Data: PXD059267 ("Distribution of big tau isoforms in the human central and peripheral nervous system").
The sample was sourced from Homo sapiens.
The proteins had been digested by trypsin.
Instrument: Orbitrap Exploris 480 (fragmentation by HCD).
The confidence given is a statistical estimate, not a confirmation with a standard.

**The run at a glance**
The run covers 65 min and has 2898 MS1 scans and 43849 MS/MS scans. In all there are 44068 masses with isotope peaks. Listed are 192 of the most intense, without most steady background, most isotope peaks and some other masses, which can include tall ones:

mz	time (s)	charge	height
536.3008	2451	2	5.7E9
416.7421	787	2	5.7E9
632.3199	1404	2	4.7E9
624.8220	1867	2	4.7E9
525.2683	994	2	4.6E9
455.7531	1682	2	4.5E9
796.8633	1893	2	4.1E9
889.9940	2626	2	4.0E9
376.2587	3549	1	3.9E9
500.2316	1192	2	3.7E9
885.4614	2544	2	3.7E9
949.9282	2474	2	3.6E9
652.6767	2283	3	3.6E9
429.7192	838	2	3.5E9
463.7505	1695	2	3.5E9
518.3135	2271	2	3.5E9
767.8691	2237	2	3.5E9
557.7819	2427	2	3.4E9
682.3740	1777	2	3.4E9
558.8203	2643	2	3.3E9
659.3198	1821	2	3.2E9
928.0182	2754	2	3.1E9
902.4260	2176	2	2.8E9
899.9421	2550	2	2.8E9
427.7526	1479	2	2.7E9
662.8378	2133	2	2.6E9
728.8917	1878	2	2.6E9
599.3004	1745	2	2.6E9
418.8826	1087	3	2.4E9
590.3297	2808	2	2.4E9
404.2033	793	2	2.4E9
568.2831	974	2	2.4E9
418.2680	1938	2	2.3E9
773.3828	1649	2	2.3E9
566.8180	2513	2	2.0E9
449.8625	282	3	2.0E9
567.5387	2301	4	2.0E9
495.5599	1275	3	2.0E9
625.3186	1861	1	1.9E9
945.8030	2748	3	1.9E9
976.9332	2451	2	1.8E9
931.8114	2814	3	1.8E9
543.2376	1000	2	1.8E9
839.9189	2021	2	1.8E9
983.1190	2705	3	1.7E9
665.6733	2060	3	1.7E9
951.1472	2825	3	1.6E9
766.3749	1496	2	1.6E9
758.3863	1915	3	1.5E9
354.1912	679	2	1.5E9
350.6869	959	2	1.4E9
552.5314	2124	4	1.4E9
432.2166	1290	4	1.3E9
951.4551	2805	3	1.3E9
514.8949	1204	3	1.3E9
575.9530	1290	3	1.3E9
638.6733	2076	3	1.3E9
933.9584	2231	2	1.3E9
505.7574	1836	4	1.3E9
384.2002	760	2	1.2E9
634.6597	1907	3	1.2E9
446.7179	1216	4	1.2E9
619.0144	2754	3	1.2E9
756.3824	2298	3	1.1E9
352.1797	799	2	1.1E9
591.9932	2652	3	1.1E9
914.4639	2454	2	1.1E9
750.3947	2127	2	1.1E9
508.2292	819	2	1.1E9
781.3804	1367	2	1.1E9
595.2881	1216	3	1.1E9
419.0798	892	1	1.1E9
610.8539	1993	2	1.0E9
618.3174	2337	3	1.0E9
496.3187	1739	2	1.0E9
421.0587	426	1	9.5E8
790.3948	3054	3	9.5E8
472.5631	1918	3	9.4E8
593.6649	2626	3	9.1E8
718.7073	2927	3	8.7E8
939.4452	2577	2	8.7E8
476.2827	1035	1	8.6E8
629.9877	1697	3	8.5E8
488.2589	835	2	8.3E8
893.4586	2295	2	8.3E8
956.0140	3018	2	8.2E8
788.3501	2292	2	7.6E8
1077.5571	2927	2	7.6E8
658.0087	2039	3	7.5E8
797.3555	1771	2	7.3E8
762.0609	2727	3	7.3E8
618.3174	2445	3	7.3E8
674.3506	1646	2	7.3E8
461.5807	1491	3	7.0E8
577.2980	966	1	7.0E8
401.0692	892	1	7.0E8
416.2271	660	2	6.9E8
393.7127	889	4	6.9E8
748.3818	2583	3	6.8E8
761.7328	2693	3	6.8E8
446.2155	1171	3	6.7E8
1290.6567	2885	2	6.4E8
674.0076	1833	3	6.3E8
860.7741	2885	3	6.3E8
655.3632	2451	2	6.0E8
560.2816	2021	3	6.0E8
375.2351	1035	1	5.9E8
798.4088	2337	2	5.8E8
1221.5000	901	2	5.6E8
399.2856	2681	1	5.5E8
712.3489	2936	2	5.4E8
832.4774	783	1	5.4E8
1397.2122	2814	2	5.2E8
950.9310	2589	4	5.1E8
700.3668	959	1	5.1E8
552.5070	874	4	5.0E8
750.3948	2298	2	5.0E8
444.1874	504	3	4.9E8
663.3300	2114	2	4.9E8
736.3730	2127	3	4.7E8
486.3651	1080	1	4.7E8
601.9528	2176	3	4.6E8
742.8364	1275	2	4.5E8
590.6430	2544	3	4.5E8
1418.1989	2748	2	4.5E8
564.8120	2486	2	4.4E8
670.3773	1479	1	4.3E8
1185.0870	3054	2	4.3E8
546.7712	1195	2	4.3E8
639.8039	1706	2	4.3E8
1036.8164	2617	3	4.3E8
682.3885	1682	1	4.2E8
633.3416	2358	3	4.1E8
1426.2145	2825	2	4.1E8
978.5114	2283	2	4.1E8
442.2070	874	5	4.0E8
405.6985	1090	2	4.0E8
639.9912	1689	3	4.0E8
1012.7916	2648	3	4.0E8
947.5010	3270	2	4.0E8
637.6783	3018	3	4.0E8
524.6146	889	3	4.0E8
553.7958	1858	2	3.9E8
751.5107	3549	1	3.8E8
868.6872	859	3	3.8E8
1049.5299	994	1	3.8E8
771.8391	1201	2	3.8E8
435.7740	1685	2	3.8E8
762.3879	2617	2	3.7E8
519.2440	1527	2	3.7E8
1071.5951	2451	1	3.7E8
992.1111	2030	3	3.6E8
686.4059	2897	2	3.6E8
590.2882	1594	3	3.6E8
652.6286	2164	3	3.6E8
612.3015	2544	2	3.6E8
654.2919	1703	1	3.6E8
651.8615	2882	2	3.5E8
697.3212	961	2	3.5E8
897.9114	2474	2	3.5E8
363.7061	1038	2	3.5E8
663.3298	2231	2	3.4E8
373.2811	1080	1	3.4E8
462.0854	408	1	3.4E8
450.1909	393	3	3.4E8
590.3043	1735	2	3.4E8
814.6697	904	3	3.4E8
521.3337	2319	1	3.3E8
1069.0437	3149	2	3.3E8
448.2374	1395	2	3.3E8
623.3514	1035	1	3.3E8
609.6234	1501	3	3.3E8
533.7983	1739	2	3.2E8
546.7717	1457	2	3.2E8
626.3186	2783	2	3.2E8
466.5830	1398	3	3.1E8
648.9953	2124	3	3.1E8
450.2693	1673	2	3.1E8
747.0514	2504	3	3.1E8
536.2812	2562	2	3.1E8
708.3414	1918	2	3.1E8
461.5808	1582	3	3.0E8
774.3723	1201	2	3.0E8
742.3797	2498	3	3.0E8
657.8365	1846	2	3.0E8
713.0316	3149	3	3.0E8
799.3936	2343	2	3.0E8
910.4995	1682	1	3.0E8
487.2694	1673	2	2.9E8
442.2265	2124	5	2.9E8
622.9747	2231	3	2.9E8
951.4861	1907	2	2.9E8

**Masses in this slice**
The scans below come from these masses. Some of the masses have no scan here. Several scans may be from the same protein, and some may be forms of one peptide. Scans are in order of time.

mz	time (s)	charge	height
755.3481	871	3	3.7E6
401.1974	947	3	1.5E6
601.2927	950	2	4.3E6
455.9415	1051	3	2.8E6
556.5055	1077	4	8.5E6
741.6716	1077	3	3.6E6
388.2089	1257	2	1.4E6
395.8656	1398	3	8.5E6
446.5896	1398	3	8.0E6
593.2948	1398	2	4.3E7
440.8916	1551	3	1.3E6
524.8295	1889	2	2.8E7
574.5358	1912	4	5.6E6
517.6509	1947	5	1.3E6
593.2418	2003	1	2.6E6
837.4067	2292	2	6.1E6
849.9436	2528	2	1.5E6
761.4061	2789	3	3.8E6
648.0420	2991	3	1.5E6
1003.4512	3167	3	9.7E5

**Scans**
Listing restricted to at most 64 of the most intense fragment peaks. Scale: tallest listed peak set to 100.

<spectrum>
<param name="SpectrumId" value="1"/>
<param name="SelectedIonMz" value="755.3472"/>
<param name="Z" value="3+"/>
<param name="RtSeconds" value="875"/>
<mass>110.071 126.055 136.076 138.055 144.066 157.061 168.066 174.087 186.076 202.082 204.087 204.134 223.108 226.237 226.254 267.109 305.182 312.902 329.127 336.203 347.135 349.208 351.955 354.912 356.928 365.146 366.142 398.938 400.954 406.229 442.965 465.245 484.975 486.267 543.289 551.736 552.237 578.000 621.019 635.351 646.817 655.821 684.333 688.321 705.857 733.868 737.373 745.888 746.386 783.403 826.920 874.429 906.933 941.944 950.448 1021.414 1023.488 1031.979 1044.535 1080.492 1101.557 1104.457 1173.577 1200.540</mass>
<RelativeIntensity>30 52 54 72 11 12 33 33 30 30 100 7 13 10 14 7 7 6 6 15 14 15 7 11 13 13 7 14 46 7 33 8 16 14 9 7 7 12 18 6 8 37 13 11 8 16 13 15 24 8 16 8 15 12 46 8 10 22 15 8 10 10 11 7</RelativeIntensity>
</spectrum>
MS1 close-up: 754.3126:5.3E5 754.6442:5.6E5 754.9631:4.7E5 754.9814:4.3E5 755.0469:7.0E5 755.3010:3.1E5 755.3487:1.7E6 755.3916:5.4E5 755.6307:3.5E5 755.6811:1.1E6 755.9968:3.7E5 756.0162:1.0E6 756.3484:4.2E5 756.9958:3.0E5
Explained peaks: 110.071 [imm. H] | 136.076 [imm. Y] | 174.087 [a(2)+] | 202.082 [b(2)+] | 347.135 [b(3)-H2O+] | 349.208 [y(3)+] | 365.146 [b(3)+] | 486.267 [y(4)+] | 684.333 [y(11)++] | 688.321 [y(17)+++] | 733.868 [y(12)++] | 737.373 [y(6)+] | 783.403 [y(13)++] | 826.920 [y(14)++] | 874.429 [y(7)+] | 906.933 [y(15)++] | 941.944 [y(16)-NH3++] | 950.448 [y(16)++] | 1031.979 [y(17)++] | 1044.535 [y(9)+] | 1173.577 [y(10)+]
Proposed peptides:
1. NSYSC(cam)SVVH(cam)EGLHNHHTTK (70%)
2. another sequence or form (30%)

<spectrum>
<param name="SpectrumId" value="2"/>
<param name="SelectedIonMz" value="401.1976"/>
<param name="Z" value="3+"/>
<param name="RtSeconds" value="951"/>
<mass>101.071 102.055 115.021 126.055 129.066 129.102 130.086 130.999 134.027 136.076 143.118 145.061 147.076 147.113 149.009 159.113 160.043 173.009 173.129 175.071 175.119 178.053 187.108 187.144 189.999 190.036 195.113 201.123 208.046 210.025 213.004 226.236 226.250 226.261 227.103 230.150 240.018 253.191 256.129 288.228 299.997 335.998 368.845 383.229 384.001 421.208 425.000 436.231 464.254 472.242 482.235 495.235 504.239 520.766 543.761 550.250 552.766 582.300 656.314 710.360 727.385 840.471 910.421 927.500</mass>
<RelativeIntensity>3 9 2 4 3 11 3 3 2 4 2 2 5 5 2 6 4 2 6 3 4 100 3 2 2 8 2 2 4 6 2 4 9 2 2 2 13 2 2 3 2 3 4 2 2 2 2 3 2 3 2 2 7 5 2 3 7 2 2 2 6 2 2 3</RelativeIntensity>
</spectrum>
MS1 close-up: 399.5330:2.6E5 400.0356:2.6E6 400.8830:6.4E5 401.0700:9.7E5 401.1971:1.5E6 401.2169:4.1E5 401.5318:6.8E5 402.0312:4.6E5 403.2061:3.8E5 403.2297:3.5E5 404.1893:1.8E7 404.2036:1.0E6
Explained peaks: 102.055 [imm. E] | 129.102 [y(1)-H2O+] | 130.086 [y(1)-NH3+] | 147.113 [y(1)+] | 195.113 [b(2)+] | 368.845 [y(9)+++] | 421.208 [b(4)+] | 472.242 [y(8)-CH4SO++] | 495.235 [y(8)-H2O++] | 504.239 [y(8)++] | 520.766 [y(9)-CH4SO++] | 543.761 [y(9)-H2O++] | 550.250 [b(5)+] | 552.766 [y(9)++] | 910.421 [y(7)+]
Proposed peptides:
1. PPPEEEM(ox)TKK (90%)

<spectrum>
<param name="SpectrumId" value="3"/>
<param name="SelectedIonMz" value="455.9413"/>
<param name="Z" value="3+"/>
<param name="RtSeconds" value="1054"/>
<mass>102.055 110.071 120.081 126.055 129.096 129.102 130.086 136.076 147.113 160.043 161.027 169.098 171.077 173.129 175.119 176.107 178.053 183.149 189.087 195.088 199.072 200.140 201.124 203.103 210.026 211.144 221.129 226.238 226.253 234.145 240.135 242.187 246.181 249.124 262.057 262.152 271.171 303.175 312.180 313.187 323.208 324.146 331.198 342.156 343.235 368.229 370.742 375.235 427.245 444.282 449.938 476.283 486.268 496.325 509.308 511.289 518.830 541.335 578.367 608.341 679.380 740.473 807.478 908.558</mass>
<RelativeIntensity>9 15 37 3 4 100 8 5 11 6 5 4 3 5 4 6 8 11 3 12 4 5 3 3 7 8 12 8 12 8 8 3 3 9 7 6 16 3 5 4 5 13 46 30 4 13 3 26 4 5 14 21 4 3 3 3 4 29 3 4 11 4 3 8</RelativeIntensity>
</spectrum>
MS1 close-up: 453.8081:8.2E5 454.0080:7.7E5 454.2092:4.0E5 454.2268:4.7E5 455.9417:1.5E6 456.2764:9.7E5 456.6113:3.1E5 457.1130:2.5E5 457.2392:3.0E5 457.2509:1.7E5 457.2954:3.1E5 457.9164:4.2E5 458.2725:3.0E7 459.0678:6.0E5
Explained peaks: 102.055 [a(1)+] | 129.102 [y(1)-H2O+] | 130.086 [y(1)-NH3+] | 147.113 [y(1)+] | 189.087 [a(2)+] | 199.072 [b(2)-H2O+] | 234.145 [y(2)+] | 240.135 [internal-PAA] | 271.171 [y(5)++] | 313.187 [y(3)-H2O+] | 331.198 [y(3)+] | 368.229 [internal-KPAA] | 444.282 [y(4)+] | 449.938 [precursor-H2O+++] | 509.308 [b(10)-H2O++] | 518.830 [y(10)++] | 541.335 [y(5)+] | 578.367 [internal-PAAKPL] | 608.341 [b(6)-H2O+] | 679.380 [b(7)-H2O+] | 740.473 [y(7)+] | 807.478 [b(8)-H2O+] | 908.558 [y(9)+]
Proposed peptides:
1. ESLKPAAKPLPSK (99%)
From: Microtubule-associated protein 1B (MAP1B, P46821)

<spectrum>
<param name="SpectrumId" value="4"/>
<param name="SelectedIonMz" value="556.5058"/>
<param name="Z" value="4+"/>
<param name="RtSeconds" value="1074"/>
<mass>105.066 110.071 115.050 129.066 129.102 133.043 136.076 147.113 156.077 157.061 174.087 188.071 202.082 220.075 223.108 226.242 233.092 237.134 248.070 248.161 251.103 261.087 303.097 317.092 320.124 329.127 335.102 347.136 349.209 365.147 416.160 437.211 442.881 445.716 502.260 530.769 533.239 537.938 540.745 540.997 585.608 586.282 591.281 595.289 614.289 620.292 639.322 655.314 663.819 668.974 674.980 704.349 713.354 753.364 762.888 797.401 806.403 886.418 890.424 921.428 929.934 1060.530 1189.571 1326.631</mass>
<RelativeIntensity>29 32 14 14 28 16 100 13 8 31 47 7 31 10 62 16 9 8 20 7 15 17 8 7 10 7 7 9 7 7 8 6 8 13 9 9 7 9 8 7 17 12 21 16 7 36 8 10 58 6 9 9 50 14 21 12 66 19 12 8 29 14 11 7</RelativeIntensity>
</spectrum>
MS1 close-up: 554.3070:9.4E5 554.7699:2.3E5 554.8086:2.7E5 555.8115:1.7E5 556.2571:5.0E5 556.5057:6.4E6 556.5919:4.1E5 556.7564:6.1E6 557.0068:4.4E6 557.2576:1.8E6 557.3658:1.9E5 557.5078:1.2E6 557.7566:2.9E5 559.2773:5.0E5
Explained peaks: 110.071 [imm. H] | 129.102 [y(1)-H2O+] | 133.043 [imm. C(cam)] | 136.076 [imm. Y] | 147.113 [y(1)+] | 174.087 [a(2)+] | 202.082 [b(2)+] | 220.075 [internal-SC(cam)-CO] | 223.108 [internal-SY-CO] | 233.092 [internal-SY-H2O] | 237.134 [internal-VH] | 248.070 [internal-SC(cam)] | 248.161 [y(2)+] | 251.103 [internal-SY] | 317.092 [internal-SC(cam)S-H2O] | 335.102 [internal-SC(cam)S] | 347.136 [b(3)-H2O+] | 349.209 [y(3)+] | 365.147 [b(3)+] | 442.881 [y(11)+++] | 445.716 [y(7)++] | 502.260 [y(4)+] | 530.769 [y(9)++] | 537.938 [y(14)+++] | 586.282 [y(10)-H2O++] | 591.281 [y(15)+++] | 595.289 [y(10)++] | 620.292 [y(16)+++] | 639.322 [y(5)+] | 663.819 [y(11)++] | 704.349 [y(12)-H2O++] | 713.354 [y(12)++] | 753.364 [y(6)+] | 762.888 [y(13)++] | 797.401 [y(14)-H2O++] | 806.403 [y(14)++] | 886.418 [y(15)++] | 890.424 [y(7)+] | 921.428 [y(16)-NH3++] | 929.934 [y(16)++] | 1060.530 [y(9)+] | 1189.571 [y(10)+] | 1326.631 [y(11)+]
Proposed peptides:
1. NSYSC(cam)SVVHEGLHNHH(ox)TTK (55%)
2. NSYSC(cam)SVVHEGLHNH(ox)HTTK (20%)
3. another sequence or form (25%)
The doubt is over which residue is modified.

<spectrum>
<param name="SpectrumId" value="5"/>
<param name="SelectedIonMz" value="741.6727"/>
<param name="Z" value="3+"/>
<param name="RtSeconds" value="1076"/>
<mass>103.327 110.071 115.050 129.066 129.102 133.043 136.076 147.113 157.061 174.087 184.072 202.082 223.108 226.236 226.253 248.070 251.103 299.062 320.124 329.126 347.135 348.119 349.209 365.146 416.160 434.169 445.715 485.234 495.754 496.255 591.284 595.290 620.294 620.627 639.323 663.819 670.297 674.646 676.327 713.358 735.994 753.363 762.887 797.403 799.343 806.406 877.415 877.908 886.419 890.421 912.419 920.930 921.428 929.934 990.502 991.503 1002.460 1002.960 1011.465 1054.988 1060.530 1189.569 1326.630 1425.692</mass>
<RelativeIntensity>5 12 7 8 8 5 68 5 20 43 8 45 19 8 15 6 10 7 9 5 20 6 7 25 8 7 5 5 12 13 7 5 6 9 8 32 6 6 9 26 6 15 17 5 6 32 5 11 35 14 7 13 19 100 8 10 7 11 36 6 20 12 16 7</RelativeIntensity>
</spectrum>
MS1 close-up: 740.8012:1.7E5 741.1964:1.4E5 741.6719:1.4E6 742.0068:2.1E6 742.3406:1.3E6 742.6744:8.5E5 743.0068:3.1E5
Explained peaks: 110.071 [imm. H] | 129.102 [y(1)-H2O+] | 133.043 [imm. C(cam)] | 136.076 [imm. Y] | 147.113 [y(1)+] | 174.087 [a(2)+] | 184.072 [b(2)-H2O+] | 202.082 [b(2)+] | 223.108 [internal-SY-CO] | 248.070 [internal-SC(cam)] | 251.103 [internal-SY] | 347.135 [b(3)-H2O+] | 348.119 [b(3)-NH3+] | 349.209 [y(3)+] | 365.146 [b(3)+] | 434.169 [b(4)-H2O+] | 445.715 [y(7)++] | 485.234 [y(4)-NH3+] | 595.290 [y(10)++] | 620.294 [y(16)+++] | 620.627 [y(16)+++ M+1] | 639.323 [y(5)+] | 663.819 [y(11)++] | 674.646 [y(17)+++] | 713.358 [y(12)++] | 735.994 [precursor-NH3+++] | 753.363 [y(6)+] | 762.887 [y(13)++] | 797.403 [y(14)-H2O++] | 806.406 [y(14)++] | 877.415 [y(15)-H2O++] | 877.908 [y(15)-NH3++] | 886.419 [y(15)++] | 890.421 [y(7)+] | 920.930 [y(16)-H2O++] | 921.428 [y(16)-NH3++] | 929.934 [y(16)++] | 1002.460 [y(17)-H2O++] | 1002.960 [y(17)-NH3++] | 1011.465 [y(17)++] | 1054.988 [y(18)++] | 1060.530 [y(9)+] | 1189.569 [y(10)+] | 1326.630 [y(11)+] | 1425.692 [y(12)+]
Proposed peptides:
1. NSYSC(cam)SVVHEGLHNHH(ox)TTK (45%)
2. NSYSC(cam)SVVHEGLHNH(ox)HTTK (30%)
3. another sequence or form (25%)
The doubt is over which residue is modified.

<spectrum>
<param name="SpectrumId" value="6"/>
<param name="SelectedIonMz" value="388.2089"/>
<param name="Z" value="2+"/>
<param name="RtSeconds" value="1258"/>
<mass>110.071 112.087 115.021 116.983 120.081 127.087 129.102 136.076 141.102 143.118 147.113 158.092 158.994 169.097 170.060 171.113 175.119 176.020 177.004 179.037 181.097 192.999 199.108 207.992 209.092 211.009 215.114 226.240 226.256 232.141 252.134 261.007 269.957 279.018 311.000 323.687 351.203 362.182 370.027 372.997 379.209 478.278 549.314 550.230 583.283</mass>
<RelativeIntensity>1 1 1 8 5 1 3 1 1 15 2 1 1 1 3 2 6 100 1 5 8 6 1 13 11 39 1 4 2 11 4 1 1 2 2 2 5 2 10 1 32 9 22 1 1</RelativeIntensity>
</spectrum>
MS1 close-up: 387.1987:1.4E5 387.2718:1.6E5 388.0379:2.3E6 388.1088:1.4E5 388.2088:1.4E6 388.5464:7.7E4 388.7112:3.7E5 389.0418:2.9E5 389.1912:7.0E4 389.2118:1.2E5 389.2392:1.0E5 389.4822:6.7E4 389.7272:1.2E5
Explained peaks: 112.087 [imm. R-NH3] | 120.081 [imm. F] | 158.092 [y(1)-NH3+] | 175.119 [y(1)+] | 199.108 [a(2)+] | 209.092 [b(2)-H2O+] | 215.114 [y(2)-NH3+] | 232.141 [y(2)+] | 323.687 [y(6)++] | 362.182 [y(3)-NH3+] | 379.209 [y(3)+] | 478.278 [y(4)+] | 549.314 [y(5)+] | 583.283 [b(6)-H2O+]
Proposed peptides:
1. EPAVFGR (99%)
From: Kelch repeat and BTB domain-containing protein 11 (KBTBD11, O94819)

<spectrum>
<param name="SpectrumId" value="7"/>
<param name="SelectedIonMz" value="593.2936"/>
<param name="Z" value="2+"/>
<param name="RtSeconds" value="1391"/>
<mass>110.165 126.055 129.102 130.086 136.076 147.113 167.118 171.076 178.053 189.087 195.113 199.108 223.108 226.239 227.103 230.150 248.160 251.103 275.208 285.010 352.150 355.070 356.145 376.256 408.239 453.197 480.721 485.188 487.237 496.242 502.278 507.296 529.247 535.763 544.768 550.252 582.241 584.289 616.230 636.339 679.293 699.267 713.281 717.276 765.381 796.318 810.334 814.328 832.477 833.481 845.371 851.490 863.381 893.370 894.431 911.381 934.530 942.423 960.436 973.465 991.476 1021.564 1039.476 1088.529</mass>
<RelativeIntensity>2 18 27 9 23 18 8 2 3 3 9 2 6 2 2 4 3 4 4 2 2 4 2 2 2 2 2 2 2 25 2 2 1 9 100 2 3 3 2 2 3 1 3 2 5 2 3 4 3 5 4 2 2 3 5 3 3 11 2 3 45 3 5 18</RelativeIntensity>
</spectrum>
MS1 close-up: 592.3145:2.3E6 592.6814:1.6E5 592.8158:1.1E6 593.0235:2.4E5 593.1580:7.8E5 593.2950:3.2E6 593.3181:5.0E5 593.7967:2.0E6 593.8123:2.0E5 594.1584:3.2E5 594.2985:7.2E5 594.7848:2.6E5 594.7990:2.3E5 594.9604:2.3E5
Compared with scan 2, this peptide measures about 16.00 Da lighter. The peaks in common include scan 2's b(2)+, b(5)+ and y(1)+. Shifted by that mass, divided by the ion's charge: scan 2's y(7)+ to 894.431, y(8)++ to 496.242, y(9)++ to 544.768.
Explained peaks: 129.102 [y(1)-H2O+] | 130.086 [y(1)-NH3+] | 147.113 [y(1)+] | 167.118 [a(2)+] | 195.113 [b(2)+] | 199.108 [internal-PE-CO] | 227.103 [internal-PE] | 230.150 [internal-TK] | 275.208 [y(2)+] | 356.145 [internal-PEE] | 376.256 [y(3)+] | 453.197 [internal-PPEE] | 485.188 [internal-PEEE] | 487.237 [y(8)-H2O++] | 496.242 [y(8)++] | 507.296 [y(4)+] | 535.763 [y(9)-H2O++] | 544.768 [y(9)++] | 550.252 [b(5)+] | 582.241 [internal-PPEEE] | 584.289 [precursor-H2O++] | 616.230 [internal-PEEEM] | 636.339 [y(5)+] | 679.293 [b(6)+] | 713.281 [internal-PPEEEM] | 717.276 [internal-PEEEMT] | 765.381 [y(6)+] | 810.334 [b(7)+] | 893.370 [b(8)-H2O+] | 894.431 [y(7)+] | 911.381 [b(8)+] | 973.465 [y(8)-H2O+] | 991.476 [y(8)+] | 1039.476 [b(9)+] | 1088.529 [y(9)+]
Proposed peptides:
1. PPPEEEMTKK (99%)

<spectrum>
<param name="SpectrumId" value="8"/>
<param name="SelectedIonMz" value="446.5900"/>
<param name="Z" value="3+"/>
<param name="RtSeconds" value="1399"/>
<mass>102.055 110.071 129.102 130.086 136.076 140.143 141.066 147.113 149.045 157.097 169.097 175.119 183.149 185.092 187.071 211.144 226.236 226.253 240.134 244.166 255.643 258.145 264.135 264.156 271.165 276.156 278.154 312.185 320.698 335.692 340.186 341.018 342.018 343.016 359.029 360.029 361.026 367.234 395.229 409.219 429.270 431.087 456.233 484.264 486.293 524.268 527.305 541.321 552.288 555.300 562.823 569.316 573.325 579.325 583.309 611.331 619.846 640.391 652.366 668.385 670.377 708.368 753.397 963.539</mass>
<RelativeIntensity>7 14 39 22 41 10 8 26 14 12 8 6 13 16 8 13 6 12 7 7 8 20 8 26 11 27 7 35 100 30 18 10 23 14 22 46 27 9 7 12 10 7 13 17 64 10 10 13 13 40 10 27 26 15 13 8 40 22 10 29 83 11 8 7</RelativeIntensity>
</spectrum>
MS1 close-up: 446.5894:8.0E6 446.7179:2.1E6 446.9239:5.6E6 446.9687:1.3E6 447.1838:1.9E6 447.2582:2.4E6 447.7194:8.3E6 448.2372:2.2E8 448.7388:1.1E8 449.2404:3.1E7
Explained peaks: 102.055 [imm. E] | 129.102 [y(1)-H2O+] | 130.086 [y(1)-NH3+] | 147.113 [y(1)+] | 258.145 [y(2)-H2O+] | 276.156 [y(2)+] | 278.154 [b(5)++] | 335.692 [y(6)++] | 340.186 [internal-PIE] | 395.229 [internal-LPSP] | 456.233 [internal-NNRA] | 484.264 [b(4)+] | 486.293 [y(4)+] | 524.268 [internal-PSPIE] | 527.305 [a(5)+] | 555.300 [b(5)+] | 562.823 [y(10)++] | 573.325 [y(5)+] | 611.331 [y(11)-NH3++] | 619.846 [y(11)++] | 640.391 [a(6)+] | 652.366 [y(6)-H2O+] | 668.385 [b(6)+] | 670.377 [y(6)+]
Proposed peptides:
1. VNNRALPSPIEK (99%)

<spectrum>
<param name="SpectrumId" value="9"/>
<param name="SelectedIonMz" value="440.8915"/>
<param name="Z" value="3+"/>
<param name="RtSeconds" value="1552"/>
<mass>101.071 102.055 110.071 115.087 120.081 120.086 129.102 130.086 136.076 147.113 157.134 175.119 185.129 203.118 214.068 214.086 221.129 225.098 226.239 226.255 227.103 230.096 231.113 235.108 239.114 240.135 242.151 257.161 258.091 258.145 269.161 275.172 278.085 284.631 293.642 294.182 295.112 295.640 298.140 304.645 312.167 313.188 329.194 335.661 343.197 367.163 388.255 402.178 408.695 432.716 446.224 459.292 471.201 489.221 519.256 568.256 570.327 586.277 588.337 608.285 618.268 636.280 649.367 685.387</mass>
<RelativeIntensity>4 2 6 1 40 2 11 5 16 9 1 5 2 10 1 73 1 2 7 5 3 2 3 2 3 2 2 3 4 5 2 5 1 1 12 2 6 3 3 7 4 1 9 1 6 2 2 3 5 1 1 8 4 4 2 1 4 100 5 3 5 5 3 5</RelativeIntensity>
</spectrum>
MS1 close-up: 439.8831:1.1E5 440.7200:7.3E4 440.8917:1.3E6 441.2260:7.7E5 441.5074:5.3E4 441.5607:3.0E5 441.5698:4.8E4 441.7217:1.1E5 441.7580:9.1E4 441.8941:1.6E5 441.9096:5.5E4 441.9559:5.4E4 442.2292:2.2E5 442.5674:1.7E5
Explained peaks: 101.071 [imm. Q] | 102.055 [imm. E] | 110.071 [imm. H] | 120.081 [imm. F] | 129.102 [y(1)-H2O+] | 130.086 [y(1)-NH3+] | 136.076 [imm. Y] | 147.113 [y(1)+] | 257.161 [y(2)-H2O+] | 258.145 [y(2)-NH3+] | 275.172 [y(2)+] | 298.140 [internal-PEA] | 313.188 [internal-ALQ] | 343.197 [y(6)++] | 388.255 [y(3)+] | 402.178 [b(3)+] | 459.292 [y(4)+] | 471.201 [b(4)-H2O+] | 570.327 [y(5)-H2O+] | 588.337 [y(5)+] | 608.285 [a(5)+] | 618.268 [b(5)-H2O+] | 636.280 [b(5)+] | 685.387 [y(6)+]
Proposed peptides:
1. YTHSFPEALQK (99%)
From: NAD kinase 2, mitochondrial (NADK2, Q4G0N4)

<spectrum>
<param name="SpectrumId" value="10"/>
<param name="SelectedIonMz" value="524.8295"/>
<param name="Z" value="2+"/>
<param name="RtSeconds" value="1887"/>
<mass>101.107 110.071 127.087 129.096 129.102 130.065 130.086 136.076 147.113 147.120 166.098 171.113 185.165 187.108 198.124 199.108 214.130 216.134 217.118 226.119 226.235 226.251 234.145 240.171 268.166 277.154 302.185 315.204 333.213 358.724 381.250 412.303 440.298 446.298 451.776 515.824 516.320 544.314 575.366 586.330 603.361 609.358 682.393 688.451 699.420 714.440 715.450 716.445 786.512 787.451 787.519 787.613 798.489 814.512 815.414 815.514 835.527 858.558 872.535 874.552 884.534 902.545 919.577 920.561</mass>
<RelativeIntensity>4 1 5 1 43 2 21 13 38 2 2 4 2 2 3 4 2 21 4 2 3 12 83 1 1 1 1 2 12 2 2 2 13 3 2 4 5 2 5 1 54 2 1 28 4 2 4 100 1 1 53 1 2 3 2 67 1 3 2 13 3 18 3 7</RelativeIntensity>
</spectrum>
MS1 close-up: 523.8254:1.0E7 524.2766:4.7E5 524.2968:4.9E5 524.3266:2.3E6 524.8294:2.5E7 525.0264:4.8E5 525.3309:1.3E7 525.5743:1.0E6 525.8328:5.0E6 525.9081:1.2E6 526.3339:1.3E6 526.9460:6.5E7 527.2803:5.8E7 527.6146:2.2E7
Explained peaks: 101.107 [imm. K] | 129.102 [y(1)-H2O+] | 130.086 [y(1)-NH3+] | 136.076 [imm. Y] | 147.113 [y(1)+] | 171.113 [b(1)+] | 187.108 [internal-VS] | 216.134 [y(2)-H2O+] | 217.118 [y(2)-NH3+] | 234.145 [y(2)+] | 277.154 [internal-YL] | 302.185 [b(4)++] | 315.204 [y(3)-H2O+] | 333.213 [y(3)+] | 358.724 [b(5)++] | 412.303 [a(3)+] | 440.298 [b(3)+] | 446.298 [y(4)+] | 451.776 [b(7)++] | 515.824 [precursor-H2O++] | 516.320 [precursor-NH3++] | 575.366 [a(4)+] | 586.330 [b(4)-NH3+] | 603.361 [b(4)+] | 609.358 [y(5)+] | 688.451 [a(5)+] | 699.420 [b(5)-NH3+] | 716.445 [b(5)+] | 787.519 [a(6)+] | 798.489 [b(6)-NH3+] | 815.514 [b(6)+] | 874.552 [a(7)+] | 884.534 [b(7)-H2O+] | 902.545 [b(7)+]
Proposed peptides:
1. (cam)-LLRYLVSK (75%)
2. another sequence or form (25%)

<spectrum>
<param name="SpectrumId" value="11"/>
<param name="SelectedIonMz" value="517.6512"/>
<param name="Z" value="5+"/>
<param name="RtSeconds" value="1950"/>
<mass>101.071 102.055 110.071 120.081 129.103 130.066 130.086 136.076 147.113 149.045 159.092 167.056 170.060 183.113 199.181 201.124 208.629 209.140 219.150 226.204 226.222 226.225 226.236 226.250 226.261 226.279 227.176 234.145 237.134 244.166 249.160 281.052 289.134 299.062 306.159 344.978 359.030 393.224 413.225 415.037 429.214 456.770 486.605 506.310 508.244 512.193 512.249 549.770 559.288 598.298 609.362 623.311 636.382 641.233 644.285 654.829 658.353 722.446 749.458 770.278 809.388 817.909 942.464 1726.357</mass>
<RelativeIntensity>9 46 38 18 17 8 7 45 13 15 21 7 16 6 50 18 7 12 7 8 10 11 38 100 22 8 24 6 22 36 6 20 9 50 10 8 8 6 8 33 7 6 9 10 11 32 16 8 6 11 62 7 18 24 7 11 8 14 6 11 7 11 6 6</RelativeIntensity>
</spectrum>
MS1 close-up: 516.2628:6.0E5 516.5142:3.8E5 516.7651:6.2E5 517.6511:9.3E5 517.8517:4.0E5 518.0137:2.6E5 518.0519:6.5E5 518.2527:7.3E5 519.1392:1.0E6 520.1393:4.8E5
Explained peaks: 102.055 [imm. E] | 110.071 [imm. H] | 129.103 [y(1)-H2O+] | 130.086 [y(1)-NH3+] | 136.076 [imm. Y] | 147.113 [y(1)+] | 209.140 [a(2)+] | 237.134 [b(2)+] | 244.166 [y(2)+] | 393.224 [internal-GVHV] | 456.770 [y(8)++] | 486.605 [y(13)+++] | 512.193 [b(4)+] | 636.382 [y(6)+] | 641.233 [b(5)+] | 770.278 [b(6)+]
Proposed peptides:
1. HVC(cam)DEEEVEGHHTIYIGVHVPK (90%)
From: Electrogenic sodium bicarbonate cotransporter 1 (SLC4A4, Q9Y6R1)

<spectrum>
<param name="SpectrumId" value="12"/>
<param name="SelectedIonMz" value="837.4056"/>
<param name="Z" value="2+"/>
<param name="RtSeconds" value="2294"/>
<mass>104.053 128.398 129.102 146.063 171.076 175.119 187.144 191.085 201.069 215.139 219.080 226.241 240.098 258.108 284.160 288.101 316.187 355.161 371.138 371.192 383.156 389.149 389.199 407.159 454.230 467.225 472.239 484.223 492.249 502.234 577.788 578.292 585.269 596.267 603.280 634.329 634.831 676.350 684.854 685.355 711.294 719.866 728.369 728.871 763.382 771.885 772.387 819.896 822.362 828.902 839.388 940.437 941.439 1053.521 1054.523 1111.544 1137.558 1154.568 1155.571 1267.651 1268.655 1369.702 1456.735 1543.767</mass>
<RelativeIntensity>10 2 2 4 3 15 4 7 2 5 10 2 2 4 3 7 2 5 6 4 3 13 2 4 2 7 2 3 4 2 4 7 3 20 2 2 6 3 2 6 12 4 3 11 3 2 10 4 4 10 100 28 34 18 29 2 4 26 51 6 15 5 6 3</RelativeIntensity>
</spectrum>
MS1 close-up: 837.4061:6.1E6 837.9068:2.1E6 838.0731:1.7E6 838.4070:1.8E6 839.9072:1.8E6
Explained peaks: 104.053 [imm. M] | 175.119 [y(1)+] | 187.144 [internal-TL-CO] | 191.085 [a(2)+] | 201.069 [b(2)-H2O+] | 215.139 [internal-TL] | 219.080 [b(2)+] | 288.101 [b(3)-H2O+] | 316.187 [internal-TLT] | 389.149 [b(4)-H2O+] | 407.159 [b(4)+] | 467.225 [y(3)+] | 502.234 [b(5)-H2O+] | 577.788 [y(9)++] | 596.267 [y(4)+] | 603.280 [b(6)-H2O+] | 634.329 [y(10)++] | 684.854 [y(11)++] | 711.294 [y(5)+] | 728.369 [y(12)++] | 771.885 [y(13)++] | 822.362 [y(6)-NH3+] | 839.388 [y(6)+] | 940.437 [y(7)+] | 1053.521 [y(8)+] | 1154.568 [y(9)+] | 1267.651 [y(10)+]
Proposed peptides:
1. MSSTLTLTKDEYER (99%)

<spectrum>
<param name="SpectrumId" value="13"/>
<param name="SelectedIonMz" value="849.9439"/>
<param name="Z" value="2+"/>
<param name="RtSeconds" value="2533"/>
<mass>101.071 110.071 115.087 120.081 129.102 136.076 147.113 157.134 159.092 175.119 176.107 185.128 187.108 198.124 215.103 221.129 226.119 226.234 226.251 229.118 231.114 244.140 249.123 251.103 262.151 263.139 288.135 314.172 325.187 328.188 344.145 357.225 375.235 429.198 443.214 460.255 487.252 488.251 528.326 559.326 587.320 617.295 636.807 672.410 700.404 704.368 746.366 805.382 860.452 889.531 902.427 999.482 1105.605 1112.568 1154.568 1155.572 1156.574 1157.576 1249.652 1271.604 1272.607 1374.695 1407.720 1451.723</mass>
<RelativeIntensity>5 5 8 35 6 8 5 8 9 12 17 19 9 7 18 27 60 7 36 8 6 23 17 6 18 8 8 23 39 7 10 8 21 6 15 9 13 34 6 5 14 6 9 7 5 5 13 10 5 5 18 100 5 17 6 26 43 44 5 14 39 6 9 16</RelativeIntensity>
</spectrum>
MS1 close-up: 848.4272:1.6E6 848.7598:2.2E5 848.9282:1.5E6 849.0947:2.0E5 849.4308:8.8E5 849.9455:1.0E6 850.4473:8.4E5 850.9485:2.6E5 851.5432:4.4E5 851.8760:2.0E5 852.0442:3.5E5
Explained peaks: 101.071 [imm. Q] | 129.102 [y(1)-H2O+] | 136.076 [imm. Y] | 147.113 [y(1)+] | 198.124 [a(2)+] | 226.119 [b(2)+] | 325.187 [b(3)+] | 460.255 [a(4)+] | 488.251 [b(4)+] | 559.326 [a(5)+] | 587.320 [b(5)+] | 672.410 [a(6)+] | 700.404 [b(6)+] | 805.382 [y(7)+] | 902.427 [y(8)+] | 999.482 [y(9)+] | 1112.568 [y(10)+] | 1374.695 [y(12)+] | 1451.723 [b(13)+]
Proposed peptides:
1. PQVYVLPPPAEEMTK (99%)

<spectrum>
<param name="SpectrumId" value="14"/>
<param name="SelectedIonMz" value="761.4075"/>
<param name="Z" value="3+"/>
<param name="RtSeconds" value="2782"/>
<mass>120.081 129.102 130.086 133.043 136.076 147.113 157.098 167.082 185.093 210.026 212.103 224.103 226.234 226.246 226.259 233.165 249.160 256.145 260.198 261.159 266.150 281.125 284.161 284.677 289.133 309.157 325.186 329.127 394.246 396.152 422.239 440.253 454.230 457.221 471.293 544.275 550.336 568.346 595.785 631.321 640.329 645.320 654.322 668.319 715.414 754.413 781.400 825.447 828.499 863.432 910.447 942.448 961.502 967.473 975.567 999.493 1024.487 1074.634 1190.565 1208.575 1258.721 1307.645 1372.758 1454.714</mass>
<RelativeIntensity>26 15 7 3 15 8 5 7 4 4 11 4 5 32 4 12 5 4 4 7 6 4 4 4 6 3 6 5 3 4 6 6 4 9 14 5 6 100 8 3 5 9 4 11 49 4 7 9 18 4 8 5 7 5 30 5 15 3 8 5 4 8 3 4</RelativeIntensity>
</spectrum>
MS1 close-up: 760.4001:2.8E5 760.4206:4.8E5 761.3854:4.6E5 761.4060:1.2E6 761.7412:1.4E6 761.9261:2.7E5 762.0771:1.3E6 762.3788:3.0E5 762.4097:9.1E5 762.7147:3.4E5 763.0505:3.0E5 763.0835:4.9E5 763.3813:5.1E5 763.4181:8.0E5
Explained peaks: 120.081 [imm. F] | 129.102 [y(1)-H2O+] | 130.086 [y(1)-NH3+] | 133.043 [imm. C(cam)] | 147.113 [y(1)+] | 157.098 [internal-PS-CO] | 167.082 [internal-PS-H2O] | 185.093 [internal-PS] | 212.103 [internal-PN] | 233.165 [internal-FI-CO] | 260.198 [y(2)+] | 261.159 [internal-FI] | 266.150 [internal-PAP] | 284.161 [internal-PSV] | 284.677 [y(5)++] | 289.133 [b(2)+] | 309.157 [internal-PPN] | 325.186 [internal-PNL] | 329.127 [internal-C(cam)PA] | 422.239 [internal-PPNI] | 454.230 [internal-PNLE] | 457.221 [b(4)+] | 471.293 [y(4)+] | 568.346 [y(5)+] | 595.785 [b(12)-H2O++] | 640.329 [a(6)+] | 645.320 [b(13)-H2O++] | 654.322 [b(13)++] | 668.319 [b(6)+] | 715.414 [y(6)+] | 781.400 [b(7)+] | 828.499 [y(7)+] | 910.447 [b(8)+] | 967.473 [b(9)+] | 975.567 [y(8)+] | 1024.487 [b(10)+] | 1074.634 [y(9)+] | 1190.565 [b(12)-H2O+] | 1208.575 [b(12)+] | 1258.721 [y(11)+] | 1307.645 [b(13)+] | 1372.758 [y(13)+] | 1454.714 [b(14)+]
Proposed peptides:
1. KC(cam)PAPNLEGGPSVFIFPPNIK (99%)

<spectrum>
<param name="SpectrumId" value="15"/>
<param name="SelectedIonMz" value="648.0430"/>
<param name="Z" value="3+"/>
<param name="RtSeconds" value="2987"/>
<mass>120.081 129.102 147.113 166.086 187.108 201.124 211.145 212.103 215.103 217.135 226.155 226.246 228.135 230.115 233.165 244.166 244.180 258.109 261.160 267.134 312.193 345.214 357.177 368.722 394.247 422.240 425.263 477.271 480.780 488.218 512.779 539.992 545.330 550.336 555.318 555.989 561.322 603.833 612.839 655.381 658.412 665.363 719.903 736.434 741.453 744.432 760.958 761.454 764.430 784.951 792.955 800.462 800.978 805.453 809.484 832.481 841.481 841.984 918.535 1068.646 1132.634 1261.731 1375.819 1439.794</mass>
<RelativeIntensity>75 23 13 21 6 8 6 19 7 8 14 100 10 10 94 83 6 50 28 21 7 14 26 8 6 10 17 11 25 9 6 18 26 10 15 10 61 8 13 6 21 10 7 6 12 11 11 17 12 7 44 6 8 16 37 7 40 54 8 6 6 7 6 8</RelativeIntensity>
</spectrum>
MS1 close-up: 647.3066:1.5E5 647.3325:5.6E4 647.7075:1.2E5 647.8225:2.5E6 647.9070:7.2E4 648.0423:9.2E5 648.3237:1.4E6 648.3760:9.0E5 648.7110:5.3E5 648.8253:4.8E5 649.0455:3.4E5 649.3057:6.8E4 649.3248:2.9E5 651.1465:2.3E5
Explained peaks: 120.081 [imm. F] | 129.102 [y(1)-H2O+] | 147.113 [y(1)+] | 226.155 [y(2)-H2O+] | 233.165 [a(2)+] | 244.166 [y(2)+] | 261.160 [b(2)+] | 312.193 [internal-LTP] | 345.214 [y(3)+] | 422.240 [internal-PPNI] | 545.330 [y(5)+] | 550.336 [internal-PPNIK] | 561.322 [y(15)+++] | 658.412 [y(6)+] | 665.363 [b(6)-NH3+] | 741.453 [y(7)-CH4SO+] | 744.432 [y(13)++] | 760.958 [y(14)-CH4SO++] | 761.454 [y(14)-CH4SO++ M+1] | 792.955 [y(14)++] | 805.453 [y(7)+] | 809.484 [y(15)-CH4SO++] | 832.481 [y(15)-H2O++] | 841.481 [y(15)++] | 841.984 [y(15)++ M+1] | 918.535 [y(8)+] | 1132.634 [y(10)+]
Proposed peptides:
1. IFPPNIKDVLM(ox)ISLTPK (99%)

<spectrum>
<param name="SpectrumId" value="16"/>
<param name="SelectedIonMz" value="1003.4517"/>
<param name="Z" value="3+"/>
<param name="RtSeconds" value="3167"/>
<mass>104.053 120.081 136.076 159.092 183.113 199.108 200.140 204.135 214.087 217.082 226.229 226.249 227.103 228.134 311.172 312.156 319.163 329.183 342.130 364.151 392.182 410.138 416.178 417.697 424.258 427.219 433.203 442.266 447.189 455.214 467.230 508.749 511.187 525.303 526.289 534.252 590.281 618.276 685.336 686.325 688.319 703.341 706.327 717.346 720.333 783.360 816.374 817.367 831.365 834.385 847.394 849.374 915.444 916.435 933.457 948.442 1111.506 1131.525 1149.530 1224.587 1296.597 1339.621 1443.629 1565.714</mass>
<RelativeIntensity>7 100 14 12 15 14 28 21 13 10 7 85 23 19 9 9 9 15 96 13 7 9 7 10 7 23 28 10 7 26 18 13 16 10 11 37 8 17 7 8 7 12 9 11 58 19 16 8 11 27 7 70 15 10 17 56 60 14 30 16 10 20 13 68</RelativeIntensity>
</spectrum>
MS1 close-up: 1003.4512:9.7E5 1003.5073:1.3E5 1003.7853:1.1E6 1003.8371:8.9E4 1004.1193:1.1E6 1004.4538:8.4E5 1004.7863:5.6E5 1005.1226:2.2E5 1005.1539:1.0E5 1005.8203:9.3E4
Explained peaks: 104.053 [imm. M] | 120.081 [imm. F] | 136.076 [imm. Y] | 159.092 [imm. W] | 199.108 [internal-PE-CO] | 200.140 [a(2)+] | 204.135 [y(2)+] | 217.082 [internal-TD] | 227.103 [internal-PE] | 228.134 [b(2)+] | 311.172 [b(3)-H2O+] | 312.156 [b(3)-NH3+] | 319.163 [y(3)+] | 329.183 [b(3)+] | 342.130 [internal-PED] | 364.151 [internal-TDF] | 392.182 [internal-DIY] | 410.138 [internal-DFM(ox)] | 416.178 [y(4)-NH3+] | 424.258 [b(4)-H2O+] | 433.203 [y(4)+] | 442.266 [b(4)+] | 447.189 [internal-MVTD] | 455.214 [internal-PEDI] | 511.187 [internal-TDFM(ox)] | 525.303 [b(5)-H2O+] | 526.289 [b(5)-NH3+] | 534.252 [y(5)+] | 618.276 [internal-PEDIY] | 685.336 [b(6)-H2O+] | 686.325 [b(6)-NH3+] | 703.341 [b(6)+] | 717.346 [internal-PEDIYV] | 720.333 [y(6)+] | 783.360 [y(13)++] | 816.374 [b(7)-H2O+] | 817.367 [b(7)-NH3+] | 831.365 [y(7)-H2O+] | 834.385 [b(7)+] | 849.374 [y(7)+] | 915.444 [b(8)-H2O+] | 916.435 [b(8)-NH3+] | 933.457 [b(8)+] | 948.442 [y(8)+] | 1111.506 [y(9)+] | 1131.525 [b(10)-H2O+] | 1149.530 [b(10)+] | 1224.587 [y(10)+] | 1296.597 [b(11)+] | 1339.621 [y(11)+] | 1443.629 [b(12)+] | 1565.714 [y(13)+]
Proposed peptides:
1. QVTLTC(cam)MVTDFM(ox)PEDIYVEWTNN(deam)GK (98%)

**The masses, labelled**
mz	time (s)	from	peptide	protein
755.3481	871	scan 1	NSYSC(cam)SVVH(cam)EGLHNHHTTK (uncertain)	-
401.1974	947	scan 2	PPPEEEM(ox)TKK	-
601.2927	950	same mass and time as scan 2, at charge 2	PPPEEEM(ox)TKK	-
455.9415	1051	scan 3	ESLKPAAKPLPSK	MAP1B
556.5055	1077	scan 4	NSYSC(cam)SVVHEGLHNHH(ox)TTK (uncertain)	-
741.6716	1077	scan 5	NSYSC(cam)SVVHEGLHNHH(ox)TTK (only a guess)	-
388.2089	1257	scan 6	EPAVFGR	KBTBD11
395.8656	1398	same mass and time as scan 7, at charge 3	PPPEEEMTKK	-
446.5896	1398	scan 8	VNNRALPSPIEK	-
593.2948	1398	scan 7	PPPEEEMTKK	-
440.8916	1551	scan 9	YTHSFPEALQK	NADK2
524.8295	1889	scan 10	(cam)-LLRYLVSK (uncertain)	-
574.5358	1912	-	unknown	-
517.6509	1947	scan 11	HVC(cam)DEEEVEGHHTIYIGVHVPK	SLC4A4
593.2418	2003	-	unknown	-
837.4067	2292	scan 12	MSSTLTLTKDEYER	-
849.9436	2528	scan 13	PQVYVLPPPAEEMTK	-
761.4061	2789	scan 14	KC(cam)PAPNLEGGPSVFIFPPNIK	-
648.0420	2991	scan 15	IFPPNIKDVLM(ox)ISLTPK	-
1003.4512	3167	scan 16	QVTLTC(cam)MVTDFM(ox)PEDIYVEWTNN(deam)GK	-